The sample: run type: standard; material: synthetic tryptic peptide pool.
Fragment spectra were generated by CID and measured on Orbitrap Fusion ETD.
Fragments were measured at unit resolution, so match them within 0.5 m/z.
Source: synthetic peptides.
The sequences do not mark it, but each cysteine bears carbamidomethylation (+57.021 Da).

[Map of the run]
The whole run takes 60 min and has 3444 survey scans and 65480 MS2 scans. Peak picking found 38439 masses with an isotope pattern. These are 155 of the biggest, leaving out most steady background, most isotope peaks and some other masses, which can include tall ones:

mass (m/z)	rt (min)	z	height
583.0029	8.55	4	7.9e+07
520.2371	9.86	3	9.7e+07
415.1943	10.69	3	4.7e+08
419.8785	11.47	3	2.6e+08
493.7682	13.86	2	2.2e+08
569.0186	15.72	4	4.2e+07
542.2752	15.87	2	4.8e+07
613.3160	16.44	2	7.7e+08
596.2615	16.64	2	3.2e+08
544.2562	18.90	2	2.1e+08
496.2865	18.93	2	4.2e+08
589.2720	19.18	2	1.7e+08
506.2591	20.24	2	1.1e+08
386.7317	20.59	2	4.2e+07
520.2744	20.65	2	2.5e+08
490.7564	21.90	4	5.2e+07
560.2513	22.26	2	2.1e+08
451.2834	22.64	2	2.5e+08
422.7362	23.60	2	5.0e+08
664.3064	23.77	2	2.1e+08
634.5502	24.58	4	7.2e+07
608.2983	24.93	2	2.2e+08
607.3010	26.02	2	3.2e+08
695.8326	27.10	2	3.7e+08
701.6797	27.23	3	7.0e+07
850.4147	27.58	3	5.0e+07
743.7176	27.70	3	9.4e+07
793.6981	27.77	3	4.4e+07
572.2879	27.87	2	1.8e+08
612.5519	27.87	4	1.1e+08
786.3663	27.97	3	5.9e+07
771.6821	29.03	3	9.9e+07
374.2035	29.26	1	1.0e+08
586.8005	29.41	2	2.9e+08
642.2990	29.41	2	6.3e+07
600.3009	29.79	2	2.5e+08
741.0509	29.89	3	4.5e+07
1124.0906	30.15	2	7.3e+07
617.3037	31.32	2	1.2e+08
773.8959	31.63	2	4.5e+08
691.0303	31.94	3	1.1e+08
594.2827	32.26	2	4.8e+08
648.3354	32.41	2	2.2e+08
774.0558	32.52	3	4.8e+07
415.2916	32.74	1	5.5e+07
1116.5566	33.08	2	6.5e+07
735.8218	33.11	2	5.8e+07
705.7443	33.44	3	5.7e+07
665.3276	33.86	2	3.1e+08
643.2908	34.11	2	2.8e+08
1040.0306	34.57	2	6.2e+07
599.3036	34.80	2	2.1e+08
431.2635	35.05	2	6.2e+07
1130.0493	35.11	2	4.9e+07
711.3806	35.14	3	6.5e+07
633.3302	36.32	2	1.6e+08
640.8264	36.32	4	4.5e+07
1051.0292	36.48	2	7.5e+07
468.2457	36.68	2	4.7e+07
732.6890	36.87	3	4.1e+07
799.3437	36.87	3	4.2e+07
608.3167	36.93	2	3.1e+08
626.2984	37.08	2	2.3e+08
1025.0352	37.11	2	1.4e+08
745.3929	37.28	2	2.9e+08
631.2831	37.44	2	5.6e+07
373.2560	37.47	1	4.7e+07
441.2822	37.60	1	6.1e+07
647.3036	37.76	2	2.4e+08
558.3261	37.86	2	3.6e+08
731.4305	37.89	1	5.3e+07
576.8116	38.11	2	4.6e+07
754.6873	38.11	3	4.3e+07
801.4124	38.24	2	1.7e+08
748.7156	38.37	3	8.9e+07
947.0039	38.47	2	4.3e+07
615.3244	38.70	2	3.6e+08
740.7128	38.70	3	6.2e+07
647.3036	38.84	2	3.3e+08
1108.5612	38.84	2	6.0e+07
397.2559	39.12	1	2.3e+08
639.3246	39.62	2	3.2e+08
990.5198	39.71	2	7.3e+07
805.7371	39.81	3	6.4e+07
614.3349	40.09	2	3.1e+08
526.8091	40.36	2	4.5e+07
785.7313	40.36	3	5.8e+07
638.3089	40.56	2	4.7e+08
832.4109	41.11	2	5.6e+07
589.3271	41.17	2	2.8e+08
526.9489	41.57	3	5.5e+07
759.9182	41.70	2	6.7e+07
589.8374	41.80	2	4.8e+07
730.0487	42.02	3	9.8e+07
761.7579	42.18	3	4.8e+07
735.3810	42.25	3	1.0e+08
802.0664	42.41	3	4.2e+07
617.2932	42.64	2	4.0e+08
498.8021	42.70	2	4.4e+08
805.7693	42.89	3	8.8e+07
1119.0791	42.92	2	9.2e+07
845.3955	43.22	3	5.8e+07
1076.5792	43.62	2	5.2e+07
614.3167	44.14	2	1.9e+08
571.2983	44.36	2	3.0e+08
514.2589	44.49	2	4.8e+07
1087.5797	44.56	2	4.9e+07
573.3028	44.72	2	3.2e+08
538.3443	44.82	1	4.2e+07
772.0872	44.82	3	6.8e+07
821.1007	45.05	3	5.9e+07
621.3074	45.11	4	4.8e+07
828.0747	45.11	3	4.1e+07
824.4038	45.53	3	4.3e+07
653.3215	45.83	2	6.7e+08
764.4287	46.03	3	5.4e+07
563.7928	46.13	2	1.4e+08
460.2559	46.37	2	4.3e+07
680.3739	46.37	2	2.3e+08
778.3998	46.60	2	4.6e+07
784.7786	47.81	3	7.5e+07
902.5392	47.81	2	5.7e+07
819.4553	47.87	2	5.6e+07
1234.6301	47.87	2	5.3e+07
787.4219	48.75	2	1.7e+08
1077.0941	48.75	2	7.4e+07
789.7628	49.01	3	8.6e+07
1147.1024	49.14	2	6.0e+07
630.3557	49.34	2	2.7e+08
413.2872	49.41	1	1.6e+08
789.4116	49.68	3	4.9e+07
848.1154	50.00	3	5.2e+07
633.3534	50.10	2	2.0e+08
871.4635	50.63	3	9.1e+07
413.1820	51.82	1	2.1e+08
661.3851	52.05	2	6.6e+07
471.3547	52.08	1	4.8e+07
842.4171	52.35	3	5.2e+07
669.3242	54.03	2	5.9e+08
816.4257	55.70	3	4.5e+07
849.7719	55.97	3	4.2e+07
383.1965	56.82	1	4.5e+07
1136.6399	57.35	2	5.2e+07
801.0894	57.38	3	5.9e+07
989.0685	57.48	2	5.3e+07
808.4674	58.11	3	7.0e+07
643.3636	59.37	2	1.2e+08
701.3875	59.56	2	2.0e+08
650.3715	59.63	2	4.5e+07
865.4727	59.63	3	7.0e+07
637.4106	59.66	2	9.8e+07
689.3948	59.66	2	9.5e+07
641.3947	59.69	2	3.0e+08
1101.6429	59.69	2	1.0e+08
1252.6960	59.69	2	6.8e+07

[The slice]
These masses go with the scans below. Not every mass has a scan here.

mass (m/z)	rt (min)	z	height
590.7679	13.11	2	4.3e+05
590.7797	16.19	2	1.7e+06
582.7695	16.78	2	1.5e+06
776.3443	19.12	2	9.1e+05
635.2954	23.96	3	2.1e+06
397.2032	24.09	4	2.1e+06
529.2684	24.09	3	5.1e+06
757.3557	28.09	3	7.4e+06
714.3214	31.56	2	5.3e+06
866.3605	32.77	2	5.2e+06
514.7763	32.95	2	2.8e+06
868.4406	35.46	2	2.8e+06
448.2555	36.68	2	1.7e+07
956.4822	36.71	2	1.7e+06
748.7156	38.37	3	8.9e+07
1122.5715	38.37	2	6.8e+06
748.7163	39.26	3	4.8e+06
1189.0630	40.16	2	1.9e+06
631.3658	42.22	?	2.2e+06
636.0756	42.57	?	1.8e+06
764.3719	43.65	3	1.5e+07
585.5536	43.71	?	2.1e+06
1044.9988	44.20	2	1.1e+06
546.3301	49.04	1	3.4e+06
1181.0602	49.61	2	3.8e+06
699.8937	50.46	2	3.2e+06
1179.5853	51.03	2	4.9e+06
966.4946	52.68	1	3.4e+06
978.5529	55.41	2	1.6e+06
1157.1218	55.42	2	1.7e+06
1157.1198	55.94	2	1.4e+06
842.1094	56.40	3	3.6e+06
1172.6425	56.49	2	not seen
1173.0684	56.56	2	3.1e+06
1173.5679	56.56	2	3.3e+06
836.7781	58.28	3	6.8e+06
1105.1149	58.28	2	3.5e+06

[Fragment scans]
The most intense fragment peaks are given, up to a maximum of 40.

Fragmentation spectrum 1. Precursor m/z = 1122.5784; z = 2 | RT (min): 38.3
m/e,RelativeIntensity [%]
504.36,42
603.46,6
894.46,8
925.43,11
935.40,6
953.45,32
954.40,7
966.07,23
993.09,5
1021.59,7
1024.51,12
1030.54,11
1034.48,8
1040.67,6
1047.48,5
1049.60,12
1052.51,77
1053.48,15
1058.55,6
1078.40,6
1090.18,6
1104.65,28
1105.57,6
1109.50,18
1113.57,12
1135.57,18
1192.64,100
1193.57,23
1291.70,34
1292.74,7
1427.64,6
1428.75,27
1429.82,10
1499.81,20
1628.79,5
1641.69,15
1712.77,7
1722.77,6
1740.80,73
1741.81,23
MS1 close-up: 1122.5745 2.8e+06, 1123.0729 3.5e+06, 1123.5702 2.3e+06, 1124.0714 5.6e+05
Fragment assignments:
mz,ion
504.36,y4
603.46,y5
894.46,y7
925.43,a10
935.40,b10-H2O
953.45,b10
954.40,b10 iso1
966.07,y19^2+
993.09,b20^2+
1024.51,a11
1030.54,y20^2+
1034.48,b11-H2O
1049.60,b21^2+
1052.51,b11
1053.48,b11 iso1
1109.50,b12
1113.57,p-H2O^2+
1135.57,y10
1192.64,y11
1193.57,y11 iso1
1291.70,y12
1292.74,y12 iso1
1428.75,y13
1429.82,y13 iso1
1499.81,y14
1628.79,y15
1641.69,b17
1722.77,b18-H2O
1740.80,b18
1741.81,b18 iso1
Peptide candidates:
* LAEGGSTEAHVGPGSYQVPFLK, fairly confident

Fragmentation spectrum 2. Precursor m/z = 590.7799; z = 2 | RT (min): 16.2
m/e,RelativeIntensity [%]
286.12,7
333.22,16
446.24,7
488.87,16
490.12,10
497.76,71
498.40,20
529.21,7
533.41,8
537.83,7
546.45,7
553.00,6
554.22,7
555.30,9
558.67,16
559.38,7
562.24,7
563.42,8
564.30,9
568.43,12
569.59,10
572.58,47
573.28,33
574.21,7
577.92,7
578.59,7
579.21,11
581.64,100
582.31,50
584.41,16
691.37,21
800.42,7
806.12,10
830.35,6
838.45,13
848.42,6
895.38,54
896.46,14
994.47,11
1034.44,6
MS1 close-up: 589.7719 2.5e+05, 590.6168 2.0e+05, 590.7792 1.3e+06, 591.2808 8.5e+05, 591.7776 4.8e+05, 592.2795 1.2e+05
Fragment assignments:
mz,ion
286.12,b3
333.22,y3
446.24,y4
488.87,y10-H2O^2+
497.76,y10^2+
533.41,y5
562.24,y11^2+
573.28,b6-H2O or y6-NH3
581.64,p-H2O^2+
691.37,y7
830.35,b9-H2O
838.45,y8
848.42,b9
895.38,y9
896.46,y9 iso1
994.47,y10
1034.44,b11
Peptide candidates:
* GEVGM(+15.99)TGSIGEK, confident

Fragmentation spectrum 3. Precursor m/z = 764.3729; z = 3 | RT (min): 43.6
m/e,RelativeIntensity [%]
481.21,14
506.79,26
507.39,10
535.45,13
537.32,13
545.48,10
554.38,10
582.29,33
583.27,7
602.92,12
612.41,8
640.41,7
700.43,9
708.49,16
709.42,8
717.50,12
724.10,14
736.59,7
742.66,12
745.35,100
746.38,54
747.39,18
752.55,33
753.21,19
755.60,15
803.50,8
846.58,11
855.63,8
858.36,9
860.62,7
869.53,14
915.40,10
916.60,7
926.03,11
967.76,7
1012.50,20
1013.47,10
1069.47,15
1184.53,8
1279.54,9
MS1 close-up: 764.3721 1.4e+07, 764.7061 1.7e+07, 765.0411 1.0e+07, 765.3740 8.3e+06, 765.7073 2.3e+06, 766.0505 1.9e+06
Fragment assignments:
mz,ion
481.21,y4
506.79,y9^2+
535.45,y10^2+
537.32,b5-NH3
545.48,b10-H2O^2+
554.38,b5
582.29,y5
583.27,y5 iso1
602.92,b11-H2O^2+
640.41,b12^2+
708.49,b14-H2O^2+
717.50,b14^2+
724.10,y13^2+
745.35,y6
746.38,y6 iso1
846.58,b16-H2O^2+
855.63,b16^2+
858.36,y7
860.62,y16-H2O^2+
869.53,y16^2+
915.40,y8
916.60,y8 iso1
926.03,y17^2+
1012.50,y9
1013.47,y9 iso1
1069.47,y10
1184.53,y11
1279.54,b12
Peptide candidates:
* QKLALGSFFDDGPGIYTSCSK, confident

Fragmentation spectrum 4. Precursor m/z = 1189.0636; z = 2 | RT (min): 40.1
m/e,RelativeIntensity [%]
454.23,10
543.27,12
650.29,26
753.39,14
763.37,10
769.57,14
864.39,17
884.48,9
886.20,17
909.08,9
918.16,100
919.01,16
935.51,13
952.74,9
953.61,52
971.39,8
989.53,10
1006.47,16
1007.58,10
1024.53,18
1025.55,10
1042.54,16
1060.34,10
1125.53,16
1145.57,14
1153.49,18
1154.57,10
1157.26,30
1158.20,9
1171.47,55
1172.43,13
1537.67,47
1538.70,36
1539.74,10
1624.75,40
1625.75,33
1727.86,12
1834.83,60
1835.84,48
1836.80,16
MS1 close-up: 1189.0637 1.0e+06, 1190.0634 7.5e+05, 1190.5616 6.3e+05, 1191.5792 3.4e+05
Fragment assignments:
mz,ion
454.23,b5-H2O
543.27,b6
650.29,y5
753.39,b8
763.37,y6
769.57,y13^2+
864.39,y7
909.08,y16-H2O^2+
918.16,y16^2+
935.51,y8
953.61,y17^2+
1006.47,y9
1007.58,y9 iso1
1024.53,y19^2+
1060.34,y20^2+
1153.49,y10
1154.57,y10 iso1
1537.67,y13
1538.70,y13 iso1
1624.75,y14
1625.75,y14 iso1
1727.86,b17
1834.83,y16
1835.84,y16 iso1
Peptide candidates:
* EEAAAAPISPWTM(+15.99)AATIQAM(+15.99)ER, confident

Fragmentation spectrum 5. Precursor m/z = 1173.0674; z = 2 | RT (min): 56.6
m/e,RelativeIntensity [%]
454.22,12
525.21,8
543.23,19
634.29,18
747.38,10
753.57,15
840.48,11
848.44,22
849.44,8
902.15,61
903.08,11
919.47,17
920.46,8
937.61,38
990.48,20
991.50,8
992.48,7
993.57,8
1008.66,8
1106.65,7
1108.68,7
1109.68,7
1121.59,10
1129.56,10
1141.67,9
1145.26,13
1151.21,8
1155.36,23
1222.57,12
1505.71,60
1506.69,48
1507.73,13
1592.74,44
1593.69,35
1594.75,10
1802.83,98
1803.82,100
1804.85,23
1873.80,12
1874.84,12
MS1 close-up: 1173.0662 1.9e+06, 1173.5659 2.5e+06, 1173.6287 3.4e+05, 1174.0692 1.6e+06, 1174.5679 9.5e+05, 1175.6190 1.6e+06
Against scan 4, the neutral mass is about 31.99 Da lighter. Shared peaks include scan 4's b6. Shifted by that mass, divided by the ion's charge: that scan's y10 to 1121.59, y13 to 1505.71, y13^2+ to 753.57, y14 to 1592.74, y16 to 1802.83.
Fragment assignments:
mz,ion
454.22,b5-H2O
525.21,b6-H2O
543.23,b6
634.29,y5
747.38,y6
753.57,y13^2+
840.48,b9
848.44,y7
849.44,y7 iso1
902.15,y16^2+
919.47,y8 or b10-H2O
937.61,y17^2+
990.48,y9
991.50,y9 iso1
1008.66,y19^2+
1106.65,b11-NH3
1108.68,y21^2+
1121.59,y10
1222.57,y11
1505.71,y13
1506.69,y13 iso1
1592.74,y14
1593.69,y14 iso1
1802.83,y16
1803.82,y16 iso1
1873.80,y17
1874.84,y17 iso1
Peptide candidates:
* EEAAAAPISPWTMAATIQAMER, confident

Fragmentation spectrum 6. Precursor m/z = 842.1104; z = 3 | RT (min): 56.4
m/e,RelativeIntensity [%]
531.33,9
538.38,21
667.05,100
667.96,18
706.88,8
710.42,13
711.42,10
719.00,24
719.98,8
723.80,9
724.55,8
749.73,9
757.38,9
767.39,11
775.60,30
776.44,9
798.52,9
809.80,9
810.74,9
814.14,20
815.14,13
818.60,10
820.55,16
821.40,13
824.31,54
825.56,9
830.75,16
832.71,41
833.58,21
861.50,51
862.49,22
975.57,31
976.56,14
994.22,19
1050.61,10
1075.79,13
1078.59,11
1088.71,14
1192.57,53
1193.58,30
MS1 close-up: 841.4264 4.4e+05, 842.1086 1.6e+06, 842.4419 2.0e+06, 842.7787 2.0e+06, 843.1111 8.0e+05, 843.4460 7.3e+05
Fragment assignments:
mz,ion
538.38,y4
667.05,y11^2+
719.00,b12^2+
723.80,y12^2+
775.60,b13^2+
832.71,b14^2+
861.50,y7
862.49,y7 iso1
975.57,y8
976.56,y8 iso1
994.22,b17^2+
1050.61,a9
1075.79,b18^2+
1078.59,b9
1088.71,y9
1192.57,b10
1193.58,b10 iso1
Peptide candidates:
* M(+15.99)LSLFHSVFNPM(+15.99)LNPLIYSLR, fairly confident

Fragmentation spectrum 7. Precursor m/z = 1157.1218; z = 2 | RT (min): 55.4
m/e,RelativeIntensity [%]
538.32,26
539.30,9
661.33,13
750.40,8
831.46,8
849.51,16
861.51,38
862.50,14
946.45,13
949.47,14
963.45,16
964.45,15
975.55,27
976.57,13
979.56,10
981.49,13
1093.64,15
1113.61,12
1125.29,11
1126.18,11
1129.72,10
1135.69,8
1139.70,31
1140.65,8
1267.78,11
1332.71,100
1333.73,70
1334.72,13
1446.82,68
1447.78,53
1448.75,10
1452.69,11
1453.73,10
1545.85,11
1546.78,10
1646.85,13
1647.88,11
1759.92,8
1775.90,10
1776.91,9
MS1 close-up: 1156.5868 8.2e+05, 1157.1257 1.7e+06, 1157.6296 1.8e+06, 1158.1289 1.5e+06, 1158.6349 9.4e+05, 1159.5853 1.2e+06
Fragment assignments:
mz,ion
538.32,y4
539.30,y4 iso1
750.40,b7-H2O
849.51,b8-H2O
861.51,y7
862.50,y7 iso1
963.45,b9-H2O
975.55,y8
976.57,y8 iso1
981.49,b9
1332.71,y11
1333.73,y11 iso1
1446.82,y12
1447.78,y12 iso1
1452.69,b13
1453.73,b13 iso1
1545.85,y13
1546.78,y13 iso1
1775.90,b16
1776.91,b16 iso1
Peptide candidates:
* ASVFYTVVNPM(+15.99)LNPLIYSLR, fairly confident

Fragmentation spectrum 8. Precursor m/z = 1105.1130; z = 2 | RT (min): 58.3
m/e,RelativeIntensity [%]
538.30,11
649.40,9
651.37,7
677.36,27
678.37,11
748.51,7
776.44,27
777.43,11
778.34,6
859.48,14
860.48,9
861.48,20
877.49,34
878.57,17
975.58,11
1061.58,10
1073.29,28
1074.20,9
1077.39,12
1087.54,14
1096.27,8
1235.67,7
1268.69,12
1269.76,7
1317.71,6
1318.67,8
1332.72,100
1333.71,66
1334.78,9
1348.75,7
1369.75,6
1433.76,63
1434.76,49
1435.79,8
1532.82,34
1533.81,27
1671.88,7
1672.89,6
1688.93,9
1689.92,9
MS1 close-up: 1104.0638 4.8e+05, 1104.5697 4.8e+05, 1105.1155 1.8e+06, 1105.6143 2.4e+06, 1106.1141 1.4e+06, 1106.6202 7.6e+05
Fragment assignments:
mz,ion
538.30,y4
649.40,a6
651.37,y5
677.36,b6
678.37,b6 iso1
748.51,a7
776.44,b7
777.43,b7 iso1
859.48,b8-H2O
860.48,b8-H2O iso1
861.48,y7
877.49,b8
878.57,b8 iso1
975.58,y8
1096.27,p-H2O^2+
1235.67,y10
1332.72,y11
1333.71,y11 iso1
1348.75,b12
1433.76,y12
1434.76,y12 iso1
1532.82,y13
1533.81,y13 iso1
1688.93,y15
1689.92,y15 iso1
Peptide candidates:
* PLFYGVVTPM(+15.99)LNPIIYSLR, confident

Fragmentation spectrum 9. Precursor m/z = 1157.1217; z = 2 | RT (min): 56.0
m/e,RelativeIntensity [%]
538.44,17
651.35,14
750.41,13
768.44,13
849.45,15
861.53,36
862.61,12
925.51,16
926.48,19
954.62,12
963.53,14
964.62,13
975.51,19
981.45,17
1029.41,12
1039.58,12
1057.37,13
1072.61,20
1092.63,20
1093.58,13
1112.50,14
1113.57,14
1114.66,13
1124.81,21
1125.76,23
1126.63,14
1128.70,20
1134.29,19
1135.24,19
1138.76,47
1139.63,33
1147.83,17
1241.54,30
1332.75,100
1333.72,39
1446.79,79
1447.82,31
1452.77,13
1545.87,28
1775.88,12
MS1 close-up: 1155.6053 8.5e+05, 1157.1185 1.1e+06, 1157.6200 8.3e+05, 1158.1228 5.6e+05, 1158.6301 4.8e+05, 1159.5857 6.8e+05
Same precursor as scan 7. Shared peaks include that scan's b13, b16, y4, y7, y8, y11, y12 and y13.
Fragment assignments:
mz,ion
538.44,y4
651.35,y5 or b6-H2O
750.41,b7-H2O
768.44,b7
849.45,b8-H2O
861.53,y7
862.61,y7 iso1
963.53,b9-H2O
975.51,y8
981.45,b9
1332.75,y11
1333.72,y11 iso1
1446.79,y12
1447.82,y12 iso1
1452.77,b13
1545.87,y13
1775.88,b16
Peptide candidates:
* ASVFYTVVNPM(+15.99)LNPLIYSLR, fairly confident

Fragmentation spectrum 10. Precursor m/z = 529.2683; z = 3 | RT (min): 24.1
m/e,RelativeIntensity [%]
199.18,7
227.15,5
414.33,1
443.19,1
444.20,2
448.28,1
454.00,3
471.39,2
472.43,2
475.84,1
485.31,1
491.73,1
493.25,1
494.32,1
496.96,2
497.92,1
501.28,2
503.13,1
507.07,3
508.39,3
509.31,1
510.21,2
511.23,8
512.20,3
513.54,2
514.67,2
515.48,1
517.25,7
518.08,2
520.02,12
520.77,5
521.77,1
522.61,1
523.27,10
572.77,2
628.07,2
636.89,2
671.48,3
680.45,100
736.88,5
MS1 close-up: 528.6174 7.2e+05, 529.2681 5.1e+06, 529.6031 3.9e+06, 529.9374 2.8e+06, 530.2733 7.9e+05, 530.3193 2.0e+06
Fragment assignments:
mz,ion
199.18,a2
227.15,b2
454.00,y11^3+
508.39,y8^2+
523.27,p-H2O^3+
572.77,y9^2+
636.89,y10^2+
671.48,y11-H2O^2+
680.45,y11^2+
736.88,y12^2+
Peptide candidates:
* LISQEALLHQHHC, confident

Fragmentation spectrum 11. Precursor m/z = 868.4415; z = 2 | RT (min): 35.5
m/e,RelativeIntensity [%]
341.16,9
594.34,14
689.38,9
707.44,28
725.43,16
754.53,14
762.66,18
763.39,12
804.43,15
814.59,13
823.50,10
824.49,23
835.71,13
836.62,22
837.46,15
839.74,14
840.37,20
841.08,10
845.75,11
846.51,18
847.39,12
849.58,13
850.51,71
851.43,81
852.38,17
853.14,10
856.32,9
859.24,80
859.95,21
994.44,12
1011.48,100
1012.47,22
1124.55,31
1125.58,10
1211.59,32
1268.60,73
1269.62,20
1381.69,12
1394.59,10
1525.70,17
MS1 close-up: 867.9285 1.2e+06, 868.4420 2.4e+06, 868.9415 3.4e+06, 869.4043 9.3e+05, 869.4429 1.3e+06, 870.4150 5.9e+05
Fragment assignments:
mz,ion
594.34,b7-H2O
707.44,b8-H2O
725.43,b8
754.53,y7 or y15-H2O^2+
763.39,y15^2+
851.43,y8
852.38,y8 iso1
859.24,p-H2O^2+
994.44,y9-NH3
1011.48,y9
1012.47,y9 iso1
1124.55,y10
1125.58,y10 iso1
1211.59,y11
1268.60,y12
1269.62,y12 iso1
1381.69,y13
1525.70,y15
Peptide candidates:
* PIGSLGSICPNSYGSVK, confident

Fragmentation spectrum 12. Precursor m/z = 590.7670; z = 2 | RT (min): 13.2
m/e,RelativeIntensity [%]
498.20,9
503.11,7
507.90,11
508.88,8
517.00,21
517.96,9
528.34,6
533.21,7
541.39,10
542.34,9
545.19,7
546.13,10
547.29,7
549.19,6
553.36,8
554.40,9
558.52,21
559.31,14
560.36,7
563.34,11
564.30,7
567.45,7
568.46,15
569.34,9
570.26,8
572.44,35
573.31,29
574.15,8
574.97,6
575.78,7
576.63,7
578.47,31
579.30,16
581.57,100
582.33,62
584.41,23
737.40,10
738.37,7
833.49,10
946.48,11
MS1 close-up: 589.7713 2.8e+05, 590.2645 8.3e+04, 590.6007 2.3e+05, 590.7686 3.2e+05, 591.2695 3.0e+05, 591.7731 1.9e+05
Fragment assignments:
mz,ion
549.19,b5
581.57,p-H2O^2+
833.49,y8
946.48,b9
Peptide candidates:
* M(+15.99)EANSGRLASE, fairly confident

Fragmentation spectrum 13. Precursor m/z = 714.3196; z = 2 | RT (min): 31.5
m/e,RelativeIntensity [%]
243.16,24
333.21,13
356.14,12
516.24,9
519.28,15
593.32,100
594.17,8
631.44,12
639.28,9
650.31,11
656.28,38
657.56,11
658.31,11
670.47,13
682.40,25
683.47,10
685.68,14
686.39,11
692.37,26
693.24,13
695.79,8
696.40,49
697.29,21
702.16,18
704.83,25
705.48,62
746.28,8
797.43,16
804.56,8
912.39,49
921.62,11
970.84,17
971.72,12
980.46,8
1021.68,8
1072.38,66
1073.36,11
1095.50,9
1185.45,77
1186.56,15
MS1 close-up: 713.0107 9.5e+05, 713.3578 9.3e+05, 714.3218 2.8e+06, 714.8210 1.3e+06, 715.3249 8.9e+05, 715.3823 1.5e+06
Fragment assignments:
mz,ion
243.16,b2
333.21,y3
356.14,b3
516.24,b4
519.28,y5
593.32,y10^2+
631.44,b5
682.40,y6
683.47,y6 iso1
705.48,p-H2O^2+
746.28,b6
797.43,y7
912.39,y8
1072.38,y9
1073.36,y9 iso1
1095.50,b9
1185.45,y10
1186.56,y10 iso1
Peptide candidates:
* LELCDDYSVADK, confident

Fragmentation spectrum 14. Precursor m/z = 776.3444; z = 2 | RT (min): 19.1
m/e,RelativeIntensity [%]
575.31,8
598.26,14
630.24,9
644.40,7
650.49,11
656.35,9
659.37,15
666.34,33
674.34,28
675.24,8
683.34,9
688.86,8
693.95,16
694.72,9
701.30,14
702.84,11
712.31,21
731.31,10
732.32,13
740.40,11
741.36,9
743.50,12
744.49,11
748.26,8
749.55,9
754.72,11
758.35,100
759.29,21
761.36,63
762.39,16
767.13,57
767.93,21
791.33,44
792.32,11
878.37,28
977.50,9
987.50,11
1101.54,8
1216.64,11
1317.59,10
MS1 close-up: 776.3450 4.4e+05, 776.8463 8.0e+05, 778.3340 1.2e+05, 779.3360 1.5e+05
Fragment assignments:
mz,ion
575.31,b5
656.35,b6-H2O
659.37,b12^2+
666.34,y12^2+
674.34,b6
675.24,b6 iso1
702.84,b13^2+
761.36,b7
762.39,b7 iso1
767.13,p-H2O^2+
791.33,y7
792.32,y7 iso1
878.37,y8
977.50,y9
987.50,b9
1101.54,b10
1216.64,b11
1317.59,b12
Peptide candidates:
* YGPEKVSPENDTSE, confident

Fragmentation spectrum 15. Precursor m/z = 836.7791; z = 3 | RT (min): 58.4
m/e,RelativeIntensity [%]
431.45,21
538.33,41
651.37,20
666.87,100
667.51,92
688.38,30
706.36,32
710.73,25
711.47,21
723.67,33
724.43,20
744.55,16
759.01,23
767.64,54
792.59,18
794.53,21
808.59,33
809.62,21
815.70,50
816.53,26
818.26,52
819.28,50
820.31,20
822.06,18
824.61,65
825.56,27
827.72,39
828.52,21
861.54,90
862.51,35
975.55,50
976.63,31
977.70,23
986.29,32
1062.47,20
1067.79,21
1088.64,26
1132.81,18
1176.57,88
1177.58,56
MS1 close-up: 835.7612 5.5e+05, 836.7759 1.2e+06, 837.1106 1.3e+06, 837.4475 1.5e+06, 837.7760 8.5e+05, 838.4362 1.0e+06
Against scan 6, the neutral mass is about 15.99 Da lighter. Shared peaks include that scan's y4, y7, y8, y9, y11^2+ and y12^2+. Moved by the same mass, divided by the ion's charge: scan 6's b9 to 1062.47, b10 to 1176.57, b12^2+ to 710.73, b13^2+ to 767.64, b14^2+ to 824.61.
Fragment assignments:
mz,ion
431.45,y7^2+
538.33,y4
651.37,y5
666.87,y11^2+
710.73,b12^2+
723.67,y12^2+
767.64,b13^2+
824.61,b14^2+
861.54,y7
862.51,y7 iso1
975.55,y8
976.63,y8 iso1
986.29,b17^2+
1062.47,b9
1067.79,b18^2+
1088.64,y9
1132.81,y19^2+
1176.57,b10
1177.58,b10 iso1
Peptide candidates:
* MLSLFHSVFNPM(+15.99)LNPLIYSLR, confident

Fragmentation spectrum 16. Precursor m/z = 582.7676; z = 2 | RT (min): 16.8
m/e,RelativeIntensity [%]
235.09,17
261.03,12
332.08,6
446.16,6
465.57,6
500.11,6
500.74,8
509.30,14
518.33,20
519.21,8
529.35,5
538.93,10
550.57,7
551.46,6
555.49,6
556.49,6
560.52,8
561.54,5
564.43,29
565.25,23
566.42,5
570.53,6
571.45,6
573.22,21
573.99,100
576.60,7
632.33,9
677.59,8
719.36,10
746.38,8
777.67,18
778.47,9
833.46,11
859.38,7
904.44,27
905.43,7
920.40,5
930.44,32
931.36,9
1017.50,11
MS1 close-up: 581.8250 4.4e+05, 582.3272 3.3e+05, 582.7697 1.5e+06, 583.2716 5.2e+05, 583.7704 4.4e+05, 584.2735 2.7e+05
Fragment assignments:
mz,ion
235.09,y2
261.03,b2
332.08,b3
446.16,b4
509.30,b10^2+
573.22,b6-NH3
573.99,p-H2O^2+
632.33,y6
719.36,y7
746.38,b7
833.46,y8
859.38,b8
904.44,y9
905.43,y9 iso1
930.44,b9
931.36,b9 iso1
1017.50,b10
Peptide candidates:
* MEANSGRLASE, confident

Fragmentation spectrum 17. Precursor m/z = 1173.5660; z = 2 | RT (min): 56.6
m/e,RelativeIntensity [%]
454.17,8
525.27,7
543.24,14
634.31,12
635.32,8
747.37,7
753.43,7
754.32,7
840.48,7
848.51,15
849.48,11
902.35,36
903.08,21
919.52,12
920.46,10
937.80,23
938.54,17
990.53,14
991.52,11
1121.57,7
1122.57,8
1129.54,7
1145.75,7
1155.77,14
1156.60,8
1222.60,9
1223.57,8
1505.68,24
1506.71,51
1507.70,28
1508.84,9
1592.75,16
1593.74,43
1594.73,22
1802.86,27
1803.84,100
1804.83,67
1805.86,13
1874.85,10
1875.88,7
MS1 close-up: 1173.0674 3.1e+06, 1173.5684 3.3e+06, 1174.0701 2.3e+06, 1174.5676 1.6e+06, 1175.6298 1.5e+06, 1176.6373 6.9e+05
Fragment assignments:
mz,ion
454.17,b5-H2O
525.27,b6-H2O
543.24,b6
634.31,y5
747.37,y6
753.43,b8
840.48,b9
848.51,y7
902.35,y16^2+
919.52,y8
937.80,y17^2+
990.53,y9
991.52,y9 iso1
1121.57,y10
1222.60,y11
1223.57,y11 iso1
1505.68,y13
1592.75,y14
1802.86,y16
Peptide candidates:
* EEAAAAPISPWTMAATIQAMER via the M+1 peak, leaning

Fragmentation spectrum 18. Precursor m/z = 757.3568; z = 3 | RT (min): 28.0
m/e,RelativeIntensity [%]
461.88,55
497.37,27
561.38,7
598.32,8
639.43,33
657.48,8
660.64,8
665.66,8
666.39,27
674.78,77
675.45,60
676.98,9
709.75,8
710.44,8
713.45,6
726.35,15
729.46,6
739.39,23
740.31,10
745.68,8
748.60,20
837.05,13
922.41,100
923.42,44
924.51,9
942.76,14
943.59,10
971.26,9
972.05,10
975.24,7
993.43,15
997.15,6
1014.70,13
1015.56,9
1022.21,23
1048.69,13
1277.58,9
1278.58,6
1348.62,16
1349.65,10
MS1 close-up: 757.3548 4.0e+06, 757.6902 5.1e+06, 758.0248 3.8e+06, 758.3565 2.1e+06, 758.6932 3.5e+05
Fragment assignments:
mz,ion
461.88,y7^2+
497.37,y8^2+
561.38,b5
598.32,y4
639.43,b12^2+
665.66,b13-H2O^2+
674.78,b13^2+
726.35,y5
837.05,b16^2+
922.41,y7
923.42,y7 iso1
993.43,y8
1022.21,y18^2+
1048.69,b19^2+
1277.58,b12
1278.58,b12 iso1
1348.62,b13
1349.65,b13 iso1
Peptide candidates:
* NLPVHQDASEGEAPVQM(+15.99)EFR, fairly confident

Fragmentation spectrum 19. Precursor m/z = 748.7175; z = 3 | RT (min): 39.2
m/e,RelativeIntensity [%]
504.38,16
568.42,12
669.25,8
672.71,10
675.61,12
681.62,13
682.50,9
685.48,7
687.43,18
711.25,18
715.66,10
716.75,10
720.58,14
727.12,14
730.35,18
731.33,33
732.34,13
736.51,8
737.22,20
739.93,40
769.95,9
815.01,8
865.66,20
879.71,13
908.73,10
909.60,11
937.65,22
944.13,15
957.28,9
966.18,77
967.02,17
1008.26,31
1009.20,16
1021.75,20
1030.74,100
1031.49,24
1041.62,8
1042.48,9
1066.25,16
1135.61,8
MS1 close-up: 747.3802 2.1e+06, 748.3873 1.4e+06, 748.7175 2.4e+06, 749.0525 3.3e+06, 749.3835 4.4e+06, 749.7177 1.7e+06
The same neutral mass as scan 1, at another charge. Shared peaks include that scan's y4, y10, y19^2+ and y20^2+.
Fragment assignments:
mz,ion
504.38,y4
568.42,y10^2+
711.25,y21^3+
731.33,y6
732.34,y6 iso1
815.01,y15^2+
865.66,y16^2+
937.65,y18^2+
966.18,y19^2+
1030.74,y20^2+
1066.25,y21^2+
1135.61,y10
Peptide candidates:
* LAEGGSTEAHVGPGSYQVPFLK, confident

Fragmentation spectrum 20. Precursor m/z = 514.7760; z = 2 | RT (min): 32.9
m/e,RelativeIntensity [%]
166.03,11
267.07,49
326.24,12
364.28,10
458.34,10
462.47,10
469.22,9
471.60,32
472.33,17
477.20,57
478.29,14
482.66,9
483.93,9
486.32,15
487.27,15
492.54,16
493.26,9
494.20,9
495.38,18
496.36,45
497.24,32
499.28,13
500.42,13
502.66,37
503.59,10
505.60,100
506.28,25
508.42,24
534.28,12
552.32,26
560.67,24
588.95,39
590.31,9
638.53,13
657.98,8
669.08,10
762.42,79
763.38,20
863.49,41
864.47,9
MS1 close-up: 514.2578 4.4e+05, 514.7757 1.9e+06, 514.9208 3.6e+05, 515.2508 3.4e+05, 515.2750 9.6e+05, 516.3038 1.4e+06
Fragment assignments:
mz,ion
166.03,y1
267.07,y2
364.28,b3
458.34,y8^2+
477.20,y4
478.29,y4 iso1
505.60,p-H2O^2+
534.28,b5-H2O
552.32,b5
762.42,b7
763.38,b7 iso1
863.49,b8
864.47,b8 iso1
Peptide candidates:
* LHLTSPITM(+15.99), confident

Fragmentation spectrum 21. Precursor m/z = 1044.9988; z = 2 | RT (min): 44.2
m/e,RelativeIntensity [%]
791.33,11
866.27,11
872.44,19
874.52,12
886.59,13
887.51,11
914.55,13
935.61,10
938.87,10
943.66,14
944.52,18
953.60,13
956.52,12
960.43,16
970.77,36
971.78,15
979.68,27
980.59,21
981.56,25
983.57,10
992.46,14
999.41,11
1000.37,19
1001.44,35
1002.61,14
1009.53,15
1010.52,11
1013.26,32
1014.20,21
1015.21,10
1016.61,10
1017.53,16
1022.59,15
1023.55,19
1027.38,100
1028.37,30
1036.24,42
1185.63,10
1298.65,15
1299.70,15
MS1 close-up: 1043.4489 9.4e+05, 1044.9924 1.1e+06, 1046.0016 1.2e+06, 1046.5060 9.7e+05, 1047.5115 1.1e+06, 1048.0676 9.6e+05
Fragment assignments:
mz,ion
791.33,y7
872.44,b8
1000.37,b10
1036.24,p-H2O^2+
1185.63,b12
1298.65,b13
1299.70,b13 iso1
Peptide candidates:
* NLDASKENGAGQICELADAL, fairly confident

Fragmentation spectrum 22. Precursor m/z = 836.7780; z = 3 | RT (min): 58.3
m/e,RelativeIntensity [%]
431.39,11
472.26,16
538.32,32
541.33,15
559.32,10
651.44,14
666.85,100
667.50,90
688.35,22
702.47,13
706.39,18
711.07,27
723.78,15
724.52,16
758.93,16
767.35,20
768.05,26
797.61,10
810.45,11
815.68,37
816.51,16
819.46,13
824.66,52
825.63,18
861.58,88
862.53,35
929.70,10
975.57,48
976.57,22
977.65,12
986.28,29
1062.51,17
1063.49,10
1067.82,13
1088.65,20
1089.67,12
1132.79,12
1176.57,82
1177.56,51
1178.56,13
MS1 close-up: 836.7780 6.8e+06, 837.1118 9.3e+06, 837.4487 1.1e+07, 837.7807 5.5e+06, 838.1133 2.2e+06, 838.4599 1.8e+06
The same precursor as scan 15 and at about the same time. Recurring here: that scan's y5, y7, y7^2+, y8, y9, y11^2+, y12^2+ and y19^2+.
Fragment assignments:
mz,ion
431.39,y7^2+
538.32,y4
651.44,y5
666.85,y11^2+
711.07,b12^2+
723.78,y12^2+
767.35,b13^2+
797.61,y13^2+
824.66,b14^2+
861.58,y7
862.53,y7 iso1
929.70,b16^2+
975.57,y8
976.57,y8 iso1
986.28,b17^2+
1062.51,b9
1063.49,b9 iso1
1067.82,b18^2+
1088.65,y9
1089.67,y9 iso1
1132.79,y19^2+
1176.57,b10
1177.56,b10 iso1
Peptide candidates:
* MLSLFHSVFNPM(+15.99)LNPLIYSLR, confident

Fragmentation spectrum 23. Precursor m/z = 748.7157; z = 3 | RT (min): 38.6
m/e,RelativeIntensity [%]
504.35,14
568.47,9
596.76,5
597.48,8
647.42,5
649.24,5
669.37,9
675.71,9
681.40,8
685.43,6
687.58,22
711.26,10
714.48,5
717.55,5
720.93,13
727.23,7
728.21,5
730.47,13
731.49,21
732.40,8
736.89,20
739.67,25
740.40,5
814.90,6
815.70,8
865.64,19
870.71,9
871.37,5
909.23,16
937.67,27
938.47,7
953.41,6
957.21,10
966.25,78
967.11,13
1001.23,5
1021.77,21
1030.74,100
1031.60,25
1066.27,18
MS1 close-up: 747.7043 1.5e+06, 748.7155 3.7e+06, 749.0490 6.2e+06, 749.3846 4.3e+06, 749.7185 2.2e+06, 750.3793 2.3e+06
The same precursor as scan 19. Shared peaks include scan 19's y10^2+, y15^2+, y16^2+, y18^2+, y19^2+, y20^2+, y21^2+ and y21^3+.
Fragment assignments:
mz,ion
504.35,y4
568.47,y10^2+
596.76,y11^2+
675.71,b15^2+
687.58,y20^3+
711.26,y21^3+
714.48,y6-NH3
727.23,b8-H2O
731.49,y6
732.40,y6 iso1
814.90,y15^2+
865.64,y16^2+
909.23,y17^2+
937.67,y18^2+
953.41,b10
957.21,y19-H2O^2+
966.25,y19^2+
1030.74,y20^2+
1066.27,y21^2+
Peptide candidates:
* LAEGGSTEAHVGPGSYQVPFLK, confident

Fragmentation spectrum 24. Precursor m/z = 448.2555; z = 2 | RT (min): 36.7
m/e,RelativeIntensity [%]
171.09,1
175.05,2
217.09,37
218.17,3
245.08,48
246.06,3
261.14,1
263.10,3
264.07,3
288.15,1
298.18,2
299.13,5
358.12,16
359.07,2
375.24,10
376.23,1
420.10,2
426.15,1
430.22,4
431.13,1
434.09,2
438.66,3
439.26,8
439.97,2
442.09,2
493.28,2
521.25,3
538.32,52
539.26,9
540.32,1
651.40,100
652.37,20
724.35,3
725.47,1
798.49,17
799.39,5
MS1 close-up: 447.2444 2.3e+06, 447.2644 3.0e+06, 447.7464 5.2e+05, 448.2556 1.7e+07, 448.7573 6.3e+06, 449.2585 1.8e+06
Fragment assignments:
mz,ion
217.09,a2
245.08,b2
358.12,b3 or y3-NH3
375.24,y3
376.23,y3 iso1
439.26,p-H2O^2+
493.28,a4
538.32,y4
539.26,y4 iso1
651.40,y5
652.37,y5 iso1
798.49,y6
799.39,y6 iso1
Peptide candidates:
* PFIYSLR, fairly confident
* LMIYSLR, doubtful
The fragments do not clearly separate these candidates.

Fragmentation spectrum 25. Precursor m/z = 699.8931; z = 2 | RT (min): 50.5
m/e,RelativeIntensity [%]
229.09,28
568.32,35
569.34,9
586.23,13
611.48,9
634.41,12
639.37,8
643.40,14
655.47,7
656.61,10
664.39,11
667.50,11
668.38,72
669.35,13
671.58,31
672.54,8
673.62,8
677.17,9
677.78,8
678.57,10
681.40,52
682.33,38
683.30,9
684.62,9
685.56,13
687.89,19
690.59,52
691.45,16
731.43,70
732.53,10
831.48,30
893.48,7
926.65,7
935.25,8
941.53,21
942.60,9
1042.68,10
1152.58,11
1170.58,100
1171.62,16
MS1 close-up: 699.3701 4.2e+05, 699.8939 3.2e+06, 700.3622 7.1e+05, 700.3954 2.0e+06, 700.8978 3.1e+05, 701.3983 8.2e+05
Fragment assignments:
mz,ion
229.09,y2
568.32,b5
569.34,b5 iso1
634.41,b11^2+
668.38,y6
669.35,y6 iso1
671.58,y11^2+
690.59,p-H2O^2+
731.43,b6
732.53,b6 iso1
831.48,y7
926.65,y8-H2O
941.53,b8
942.60,b8 iso1
1042.68,b9
1152.58,b10-H2O
1170.58,b10
1171.62,b10 iso1
Peptide candidates:
* GHFLLYPITQPL, confident

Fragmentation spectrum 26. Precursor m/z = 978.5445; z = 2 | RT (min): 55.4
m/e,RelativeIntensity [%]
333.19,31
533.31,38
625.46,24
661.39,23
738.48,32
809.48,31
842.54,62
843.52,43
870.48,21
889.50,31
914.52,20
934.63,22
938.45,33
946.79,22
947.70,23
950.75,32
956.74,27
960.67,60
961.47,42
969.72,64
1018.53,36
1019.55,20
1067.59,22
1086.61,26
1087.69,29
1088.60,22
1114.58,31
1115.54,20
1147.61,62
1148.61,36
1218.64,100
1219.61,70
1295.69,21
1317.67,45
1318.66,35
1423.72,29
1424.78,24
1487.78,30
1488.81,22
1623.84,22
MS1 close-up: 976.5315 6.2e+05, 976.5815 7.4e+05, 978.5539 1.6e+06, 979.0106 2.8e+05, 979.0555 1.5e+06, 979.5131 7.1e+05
Fragment assignments:
mz,ion
333.19,y3
533.31,y5
661.39,y6
738.48,b7
809.48,b8
889.50,y8
938.45,b9
969.72,p-H2O^2+
1018.53,y9
1019.55,y9 iso1
1067.59,b10
1147.61,y10
1148.61,y10 iso1
1218.64,y11
1219.61,y11 iso1
1295.69,b12
1317.67,y12
1318.66,y12 iso1
1423.72,b13
1424.78,b13 iso1
1487.78,y14
1488.81,y14 iso1
1623.84,b15
Peptide candidates:
* IEIIGLVAEEDLQSLSVK, fairly confident

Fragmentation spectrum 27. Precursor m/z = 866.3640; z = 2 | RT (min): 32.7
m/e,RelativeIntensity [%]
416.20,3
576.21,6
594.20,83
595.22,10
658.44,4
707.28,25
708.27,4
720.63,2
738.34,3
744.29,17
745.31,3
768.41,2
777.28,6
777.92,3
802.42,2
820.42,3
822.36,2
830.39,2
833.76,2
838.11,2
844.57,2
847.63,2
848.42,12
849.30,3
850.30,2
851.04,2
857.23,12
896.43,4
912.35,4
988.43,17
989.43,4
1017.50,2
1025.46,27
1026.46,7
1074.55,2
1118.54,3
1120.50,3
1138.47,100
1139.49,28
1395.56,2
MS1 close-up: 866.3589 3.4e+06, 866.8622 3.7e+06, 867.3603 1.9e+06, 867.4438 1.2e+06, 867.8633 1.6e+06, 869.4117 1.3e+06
Fragment assignments:
mz,ion
576.21,y5-H2O
594.20,y5
595.22,y5 iso1
707.28,y6
708.27,y6 iso1
744.29,b7
745.31,b7 iso1
802.42,y7-H2O
820.42,y7
857.23,p-H2O^2+
912.35,b9
988.43,y9
989.43,y9 iso1
1025.46,b10
1026.46,b10 iso1
1120.50,b11-H2O
1138.47,b11
1139.49,b11 iso1
1395.56,b13
Peptide candidates:
* MDSHSGEPALLPCGTC, fairly confident

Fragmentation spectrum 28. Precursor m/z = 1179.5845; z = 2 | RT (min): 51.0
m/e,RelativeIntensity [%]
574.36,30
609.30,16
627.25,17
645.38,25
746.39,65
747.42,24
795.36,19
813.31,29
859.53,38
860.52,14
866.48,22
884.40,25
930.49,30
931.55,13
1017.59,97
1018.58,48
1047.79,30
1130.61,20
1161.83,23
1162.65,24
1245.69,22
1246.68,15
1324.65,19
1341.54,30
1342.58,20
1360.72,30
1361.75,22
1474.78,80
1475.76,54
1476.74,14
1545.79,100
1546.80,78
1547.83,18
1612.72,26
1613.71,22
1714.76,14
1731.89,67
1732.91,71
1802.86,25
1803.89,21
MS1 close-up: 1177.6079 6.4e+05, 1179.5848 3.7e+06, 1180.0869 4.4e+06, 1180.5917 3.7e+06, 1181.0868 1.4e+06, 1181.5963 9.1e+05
Fragment assignments:
mz,ion
574.36,y5
609.30,b5-H2O
627.25,b5
645.38,y6
746.39,y7
747.42,y7 iso1
795.36,b6-H2O
813.31,b6
859.53,y8
860.52,y8 iso1
866.48,y16^2+ or b7-H2O
884.40,b7
930.49,y9
931.55,y9 iso1
1017.59,y10
1018.58,y10 iso1
1047.79,y19^2+
1130.61,y11
1245.69,y12
1246.68,y12 iso1
1341.54,b11
1342.58,b11 iso1
1360.72,y13
1361.75,y13 iso1
1474.78,y14
1475.76,y14 iso1
1545.79,y15
1546.80,y15 iso1
1612.72,b14
1613.71,b14 iso1
1714.76,y16-NH3
1731.89,y16
1732.91,y16 iso1
1802.86,y17
1803.89,y17 iso1
Peptide candidates:
* TYQYAWANDDISALTASNLLK, confident

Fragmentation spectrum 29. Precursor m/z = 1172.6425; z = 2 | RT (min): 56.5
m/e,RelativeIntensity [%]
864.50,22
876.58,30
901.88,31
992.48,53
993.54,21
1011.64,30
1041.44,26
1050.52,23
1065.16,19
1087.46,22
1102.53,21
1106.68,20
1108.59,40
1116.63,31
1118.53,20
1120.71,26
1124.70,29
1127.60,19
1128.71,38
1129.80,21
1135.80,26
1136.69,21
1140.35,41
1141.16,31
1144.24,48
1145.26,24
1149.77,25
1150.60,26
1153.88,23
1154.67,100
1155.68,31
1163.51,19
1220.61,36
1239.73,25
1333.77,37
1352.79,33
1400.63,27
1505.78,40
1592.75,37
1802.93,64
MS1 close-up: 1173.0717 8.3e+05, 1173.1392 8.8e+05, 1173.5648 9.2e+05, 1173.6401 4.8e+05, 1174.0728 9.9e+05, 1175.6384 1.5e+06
Fragment assignments:
mz,ion
864.50,y7
992.48,y8
1011.64,b9
1106.68,b10-H2O
1124.70,b10
1163.51,p-H2O^2+
1220.61,y10
1239.73,b11
1333.77,y11
1352.79,b12
Peptide candidates:
* VVDILTEQLLDIQLENYTPK, fairly confident

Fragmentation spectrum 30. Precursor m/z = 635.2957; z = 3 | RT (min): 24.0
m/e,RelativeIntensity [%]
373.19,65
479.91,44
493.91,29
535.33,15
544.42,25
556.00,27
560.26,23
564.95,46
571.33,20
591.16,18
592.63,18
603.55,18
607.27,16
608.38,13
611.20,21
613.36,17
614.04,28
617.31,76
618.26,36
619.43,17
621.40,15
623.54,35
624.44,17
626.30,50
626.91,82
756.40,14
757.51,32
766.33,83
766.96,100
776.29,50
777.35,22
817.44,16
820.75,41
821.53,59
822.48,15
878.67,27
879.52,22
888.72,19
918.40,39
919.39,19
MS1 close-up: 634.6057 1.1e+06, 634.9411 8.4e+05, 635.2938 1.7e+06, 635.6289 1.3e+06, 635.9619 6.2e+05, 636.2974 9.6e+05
Fragment assignments:
mz,ion
373.19,y3 or b4
493.91,b9^2+
535.33,b10-H2O^2+
544.42,b10^2+
564.95,y10^2+
757.51,b14-H2O^2+ or y13-H2O^2+
766.33,y13^2+ or b14^2+
776.29,b7
777.35,b7 iso1
817.44,y7
888.72,y15^2+
918.40,y8
919.39,y8 iso1
Peptide candidates:
* GADEHEHPLTSELDPEK, fairly confident

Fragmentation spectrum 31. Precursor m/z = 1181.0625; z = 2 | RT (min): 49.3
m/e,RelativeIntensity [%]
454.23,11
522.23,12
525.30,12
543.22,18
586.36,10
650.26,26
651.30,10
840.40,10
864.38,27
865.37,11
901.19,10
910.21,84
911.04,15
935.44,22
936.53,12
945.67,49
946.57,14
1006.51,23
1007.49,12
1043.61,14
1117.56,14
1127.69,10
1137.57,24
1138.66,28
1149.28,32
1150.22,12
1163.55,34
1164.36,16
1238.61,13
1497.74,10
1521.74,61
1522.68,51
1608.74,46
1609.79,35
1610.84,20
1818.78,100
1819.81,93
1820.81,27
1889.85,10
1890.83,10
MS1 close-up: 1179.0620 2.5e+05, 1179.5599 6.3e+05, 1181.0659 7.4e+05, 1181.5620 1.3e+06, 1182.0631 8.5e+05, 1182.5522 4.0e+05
Relative to scan 4, the neutral mass is about 16.00 Da lighter. Recurring here: scan 4's b6, y5, y7, y8 and y9. Moved by the same mass, divided by the ion's charge: scan 4's y10 to 1137.57, y13 to 1521.74, y14 to 1608.74, y16 to 1818.78, y16^2+ to 910.21.
Fragment assignments:
mz,ion
454.23,b5-H2O
522.23,y4
525.30,b6-H2O
543.22,b6
650.26,y5
651.30,y5 iso1
840.40,b9
864.38,y7
865.37,y7 iso1
910.21,y16^2+
935.44,y8
936.53,y8 iso1
945.67,y17^2+
1006.51,y9
1007.49,y9 iso1
1137.57,y10
1238.61,y11
1497.74,b15
1521.74,y13
1522.68,y13 iso1
1608.74,y14
1609.79,y14 iso1
1818.78,y16
1819.81,y16 iso1
1889.85,y17
1890.83,y17 iso1
Peptide candidates:
* EEAAAAPISPWTMAATIQAM(+15.99)ER, confident

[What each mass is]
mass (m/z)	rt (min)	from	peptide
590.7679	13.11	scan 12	M(+15.99)EANSGRLASE
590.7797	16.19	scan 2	GEVGM(+15.99)TGSIGEK
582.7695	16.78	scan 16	MEANSGRLASE
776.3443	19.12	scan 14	YGPEKVSPENDTSE
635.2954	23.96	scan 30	GADEHEHPLTSELDPEK
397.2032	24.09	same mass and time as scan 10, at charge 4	LISQEALLHQHHC
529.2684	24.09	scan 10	LISQEALLHQHHC
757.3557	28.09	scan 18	NLPVHQDASEGEAPVQM(+15.99)EFR
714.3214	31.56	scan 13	LELCDDYSVADK
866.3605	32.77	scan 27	MDSHSGEPALLPCGTC
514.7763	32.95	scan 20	LHLTSPITM(+15.99)
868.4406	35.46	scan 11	PIGSLGSICPNSYGSVK
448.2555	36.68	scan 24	PFIYSLR
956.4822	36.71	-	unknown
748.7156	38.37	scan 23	LAEGGSTEAHVGPGSYQVPFLK
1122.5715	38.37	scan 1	LAEGGSTEAHVGPGSYQVPFLK
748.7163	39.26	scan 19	LAEGGSTEAHVGPGSYQVPFLK
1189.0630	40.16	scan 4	EEAAAAPISPWTM(+15.99)AATIQAM(+15.99)ER
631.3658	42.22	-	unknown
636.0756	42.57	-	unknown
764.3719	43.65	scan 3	QKLALGSFFDDGPGIYTSCSK
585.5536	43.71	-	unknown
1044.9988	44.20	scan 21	NLDASKENGAGQICELADAL
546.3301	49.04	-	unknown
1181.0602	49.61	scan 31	EEAAAAPISPWTMAATIQAM(+15.99)ER
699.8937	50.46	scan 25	GHFLLYPITQPL
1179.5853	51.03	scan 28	TYQYAWANDDISALTASNLLK
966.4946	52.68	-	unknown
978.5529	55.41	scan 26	IEIIGLVAEEDLQSLSVK
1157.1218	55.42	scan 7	ASVFYTVVNPM(+15.99)LNPLIYSLR
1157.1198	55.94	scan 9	ASVFYTVVNPM(+15.99)LNPLIYSLR
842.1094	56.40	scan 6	M(+15.99)LSLFHSVFNPM(+15.99)LNPLIYSLR
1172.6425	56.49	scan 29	VVDILTEQLLDIQLENYTPK
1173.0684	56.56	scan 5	EEAAAAPISPWTMAATIQAMER
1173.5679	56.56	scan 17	EEAAAAPISPWTMAATIQAMER via the M+1 peak (uncertain)
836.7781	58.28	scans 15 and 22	MLSLFHSVFNPM(+15.99)LNPLIYSLR
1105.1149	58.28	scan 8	PLFYGVVTPM(+15.99)LNPIIYSLR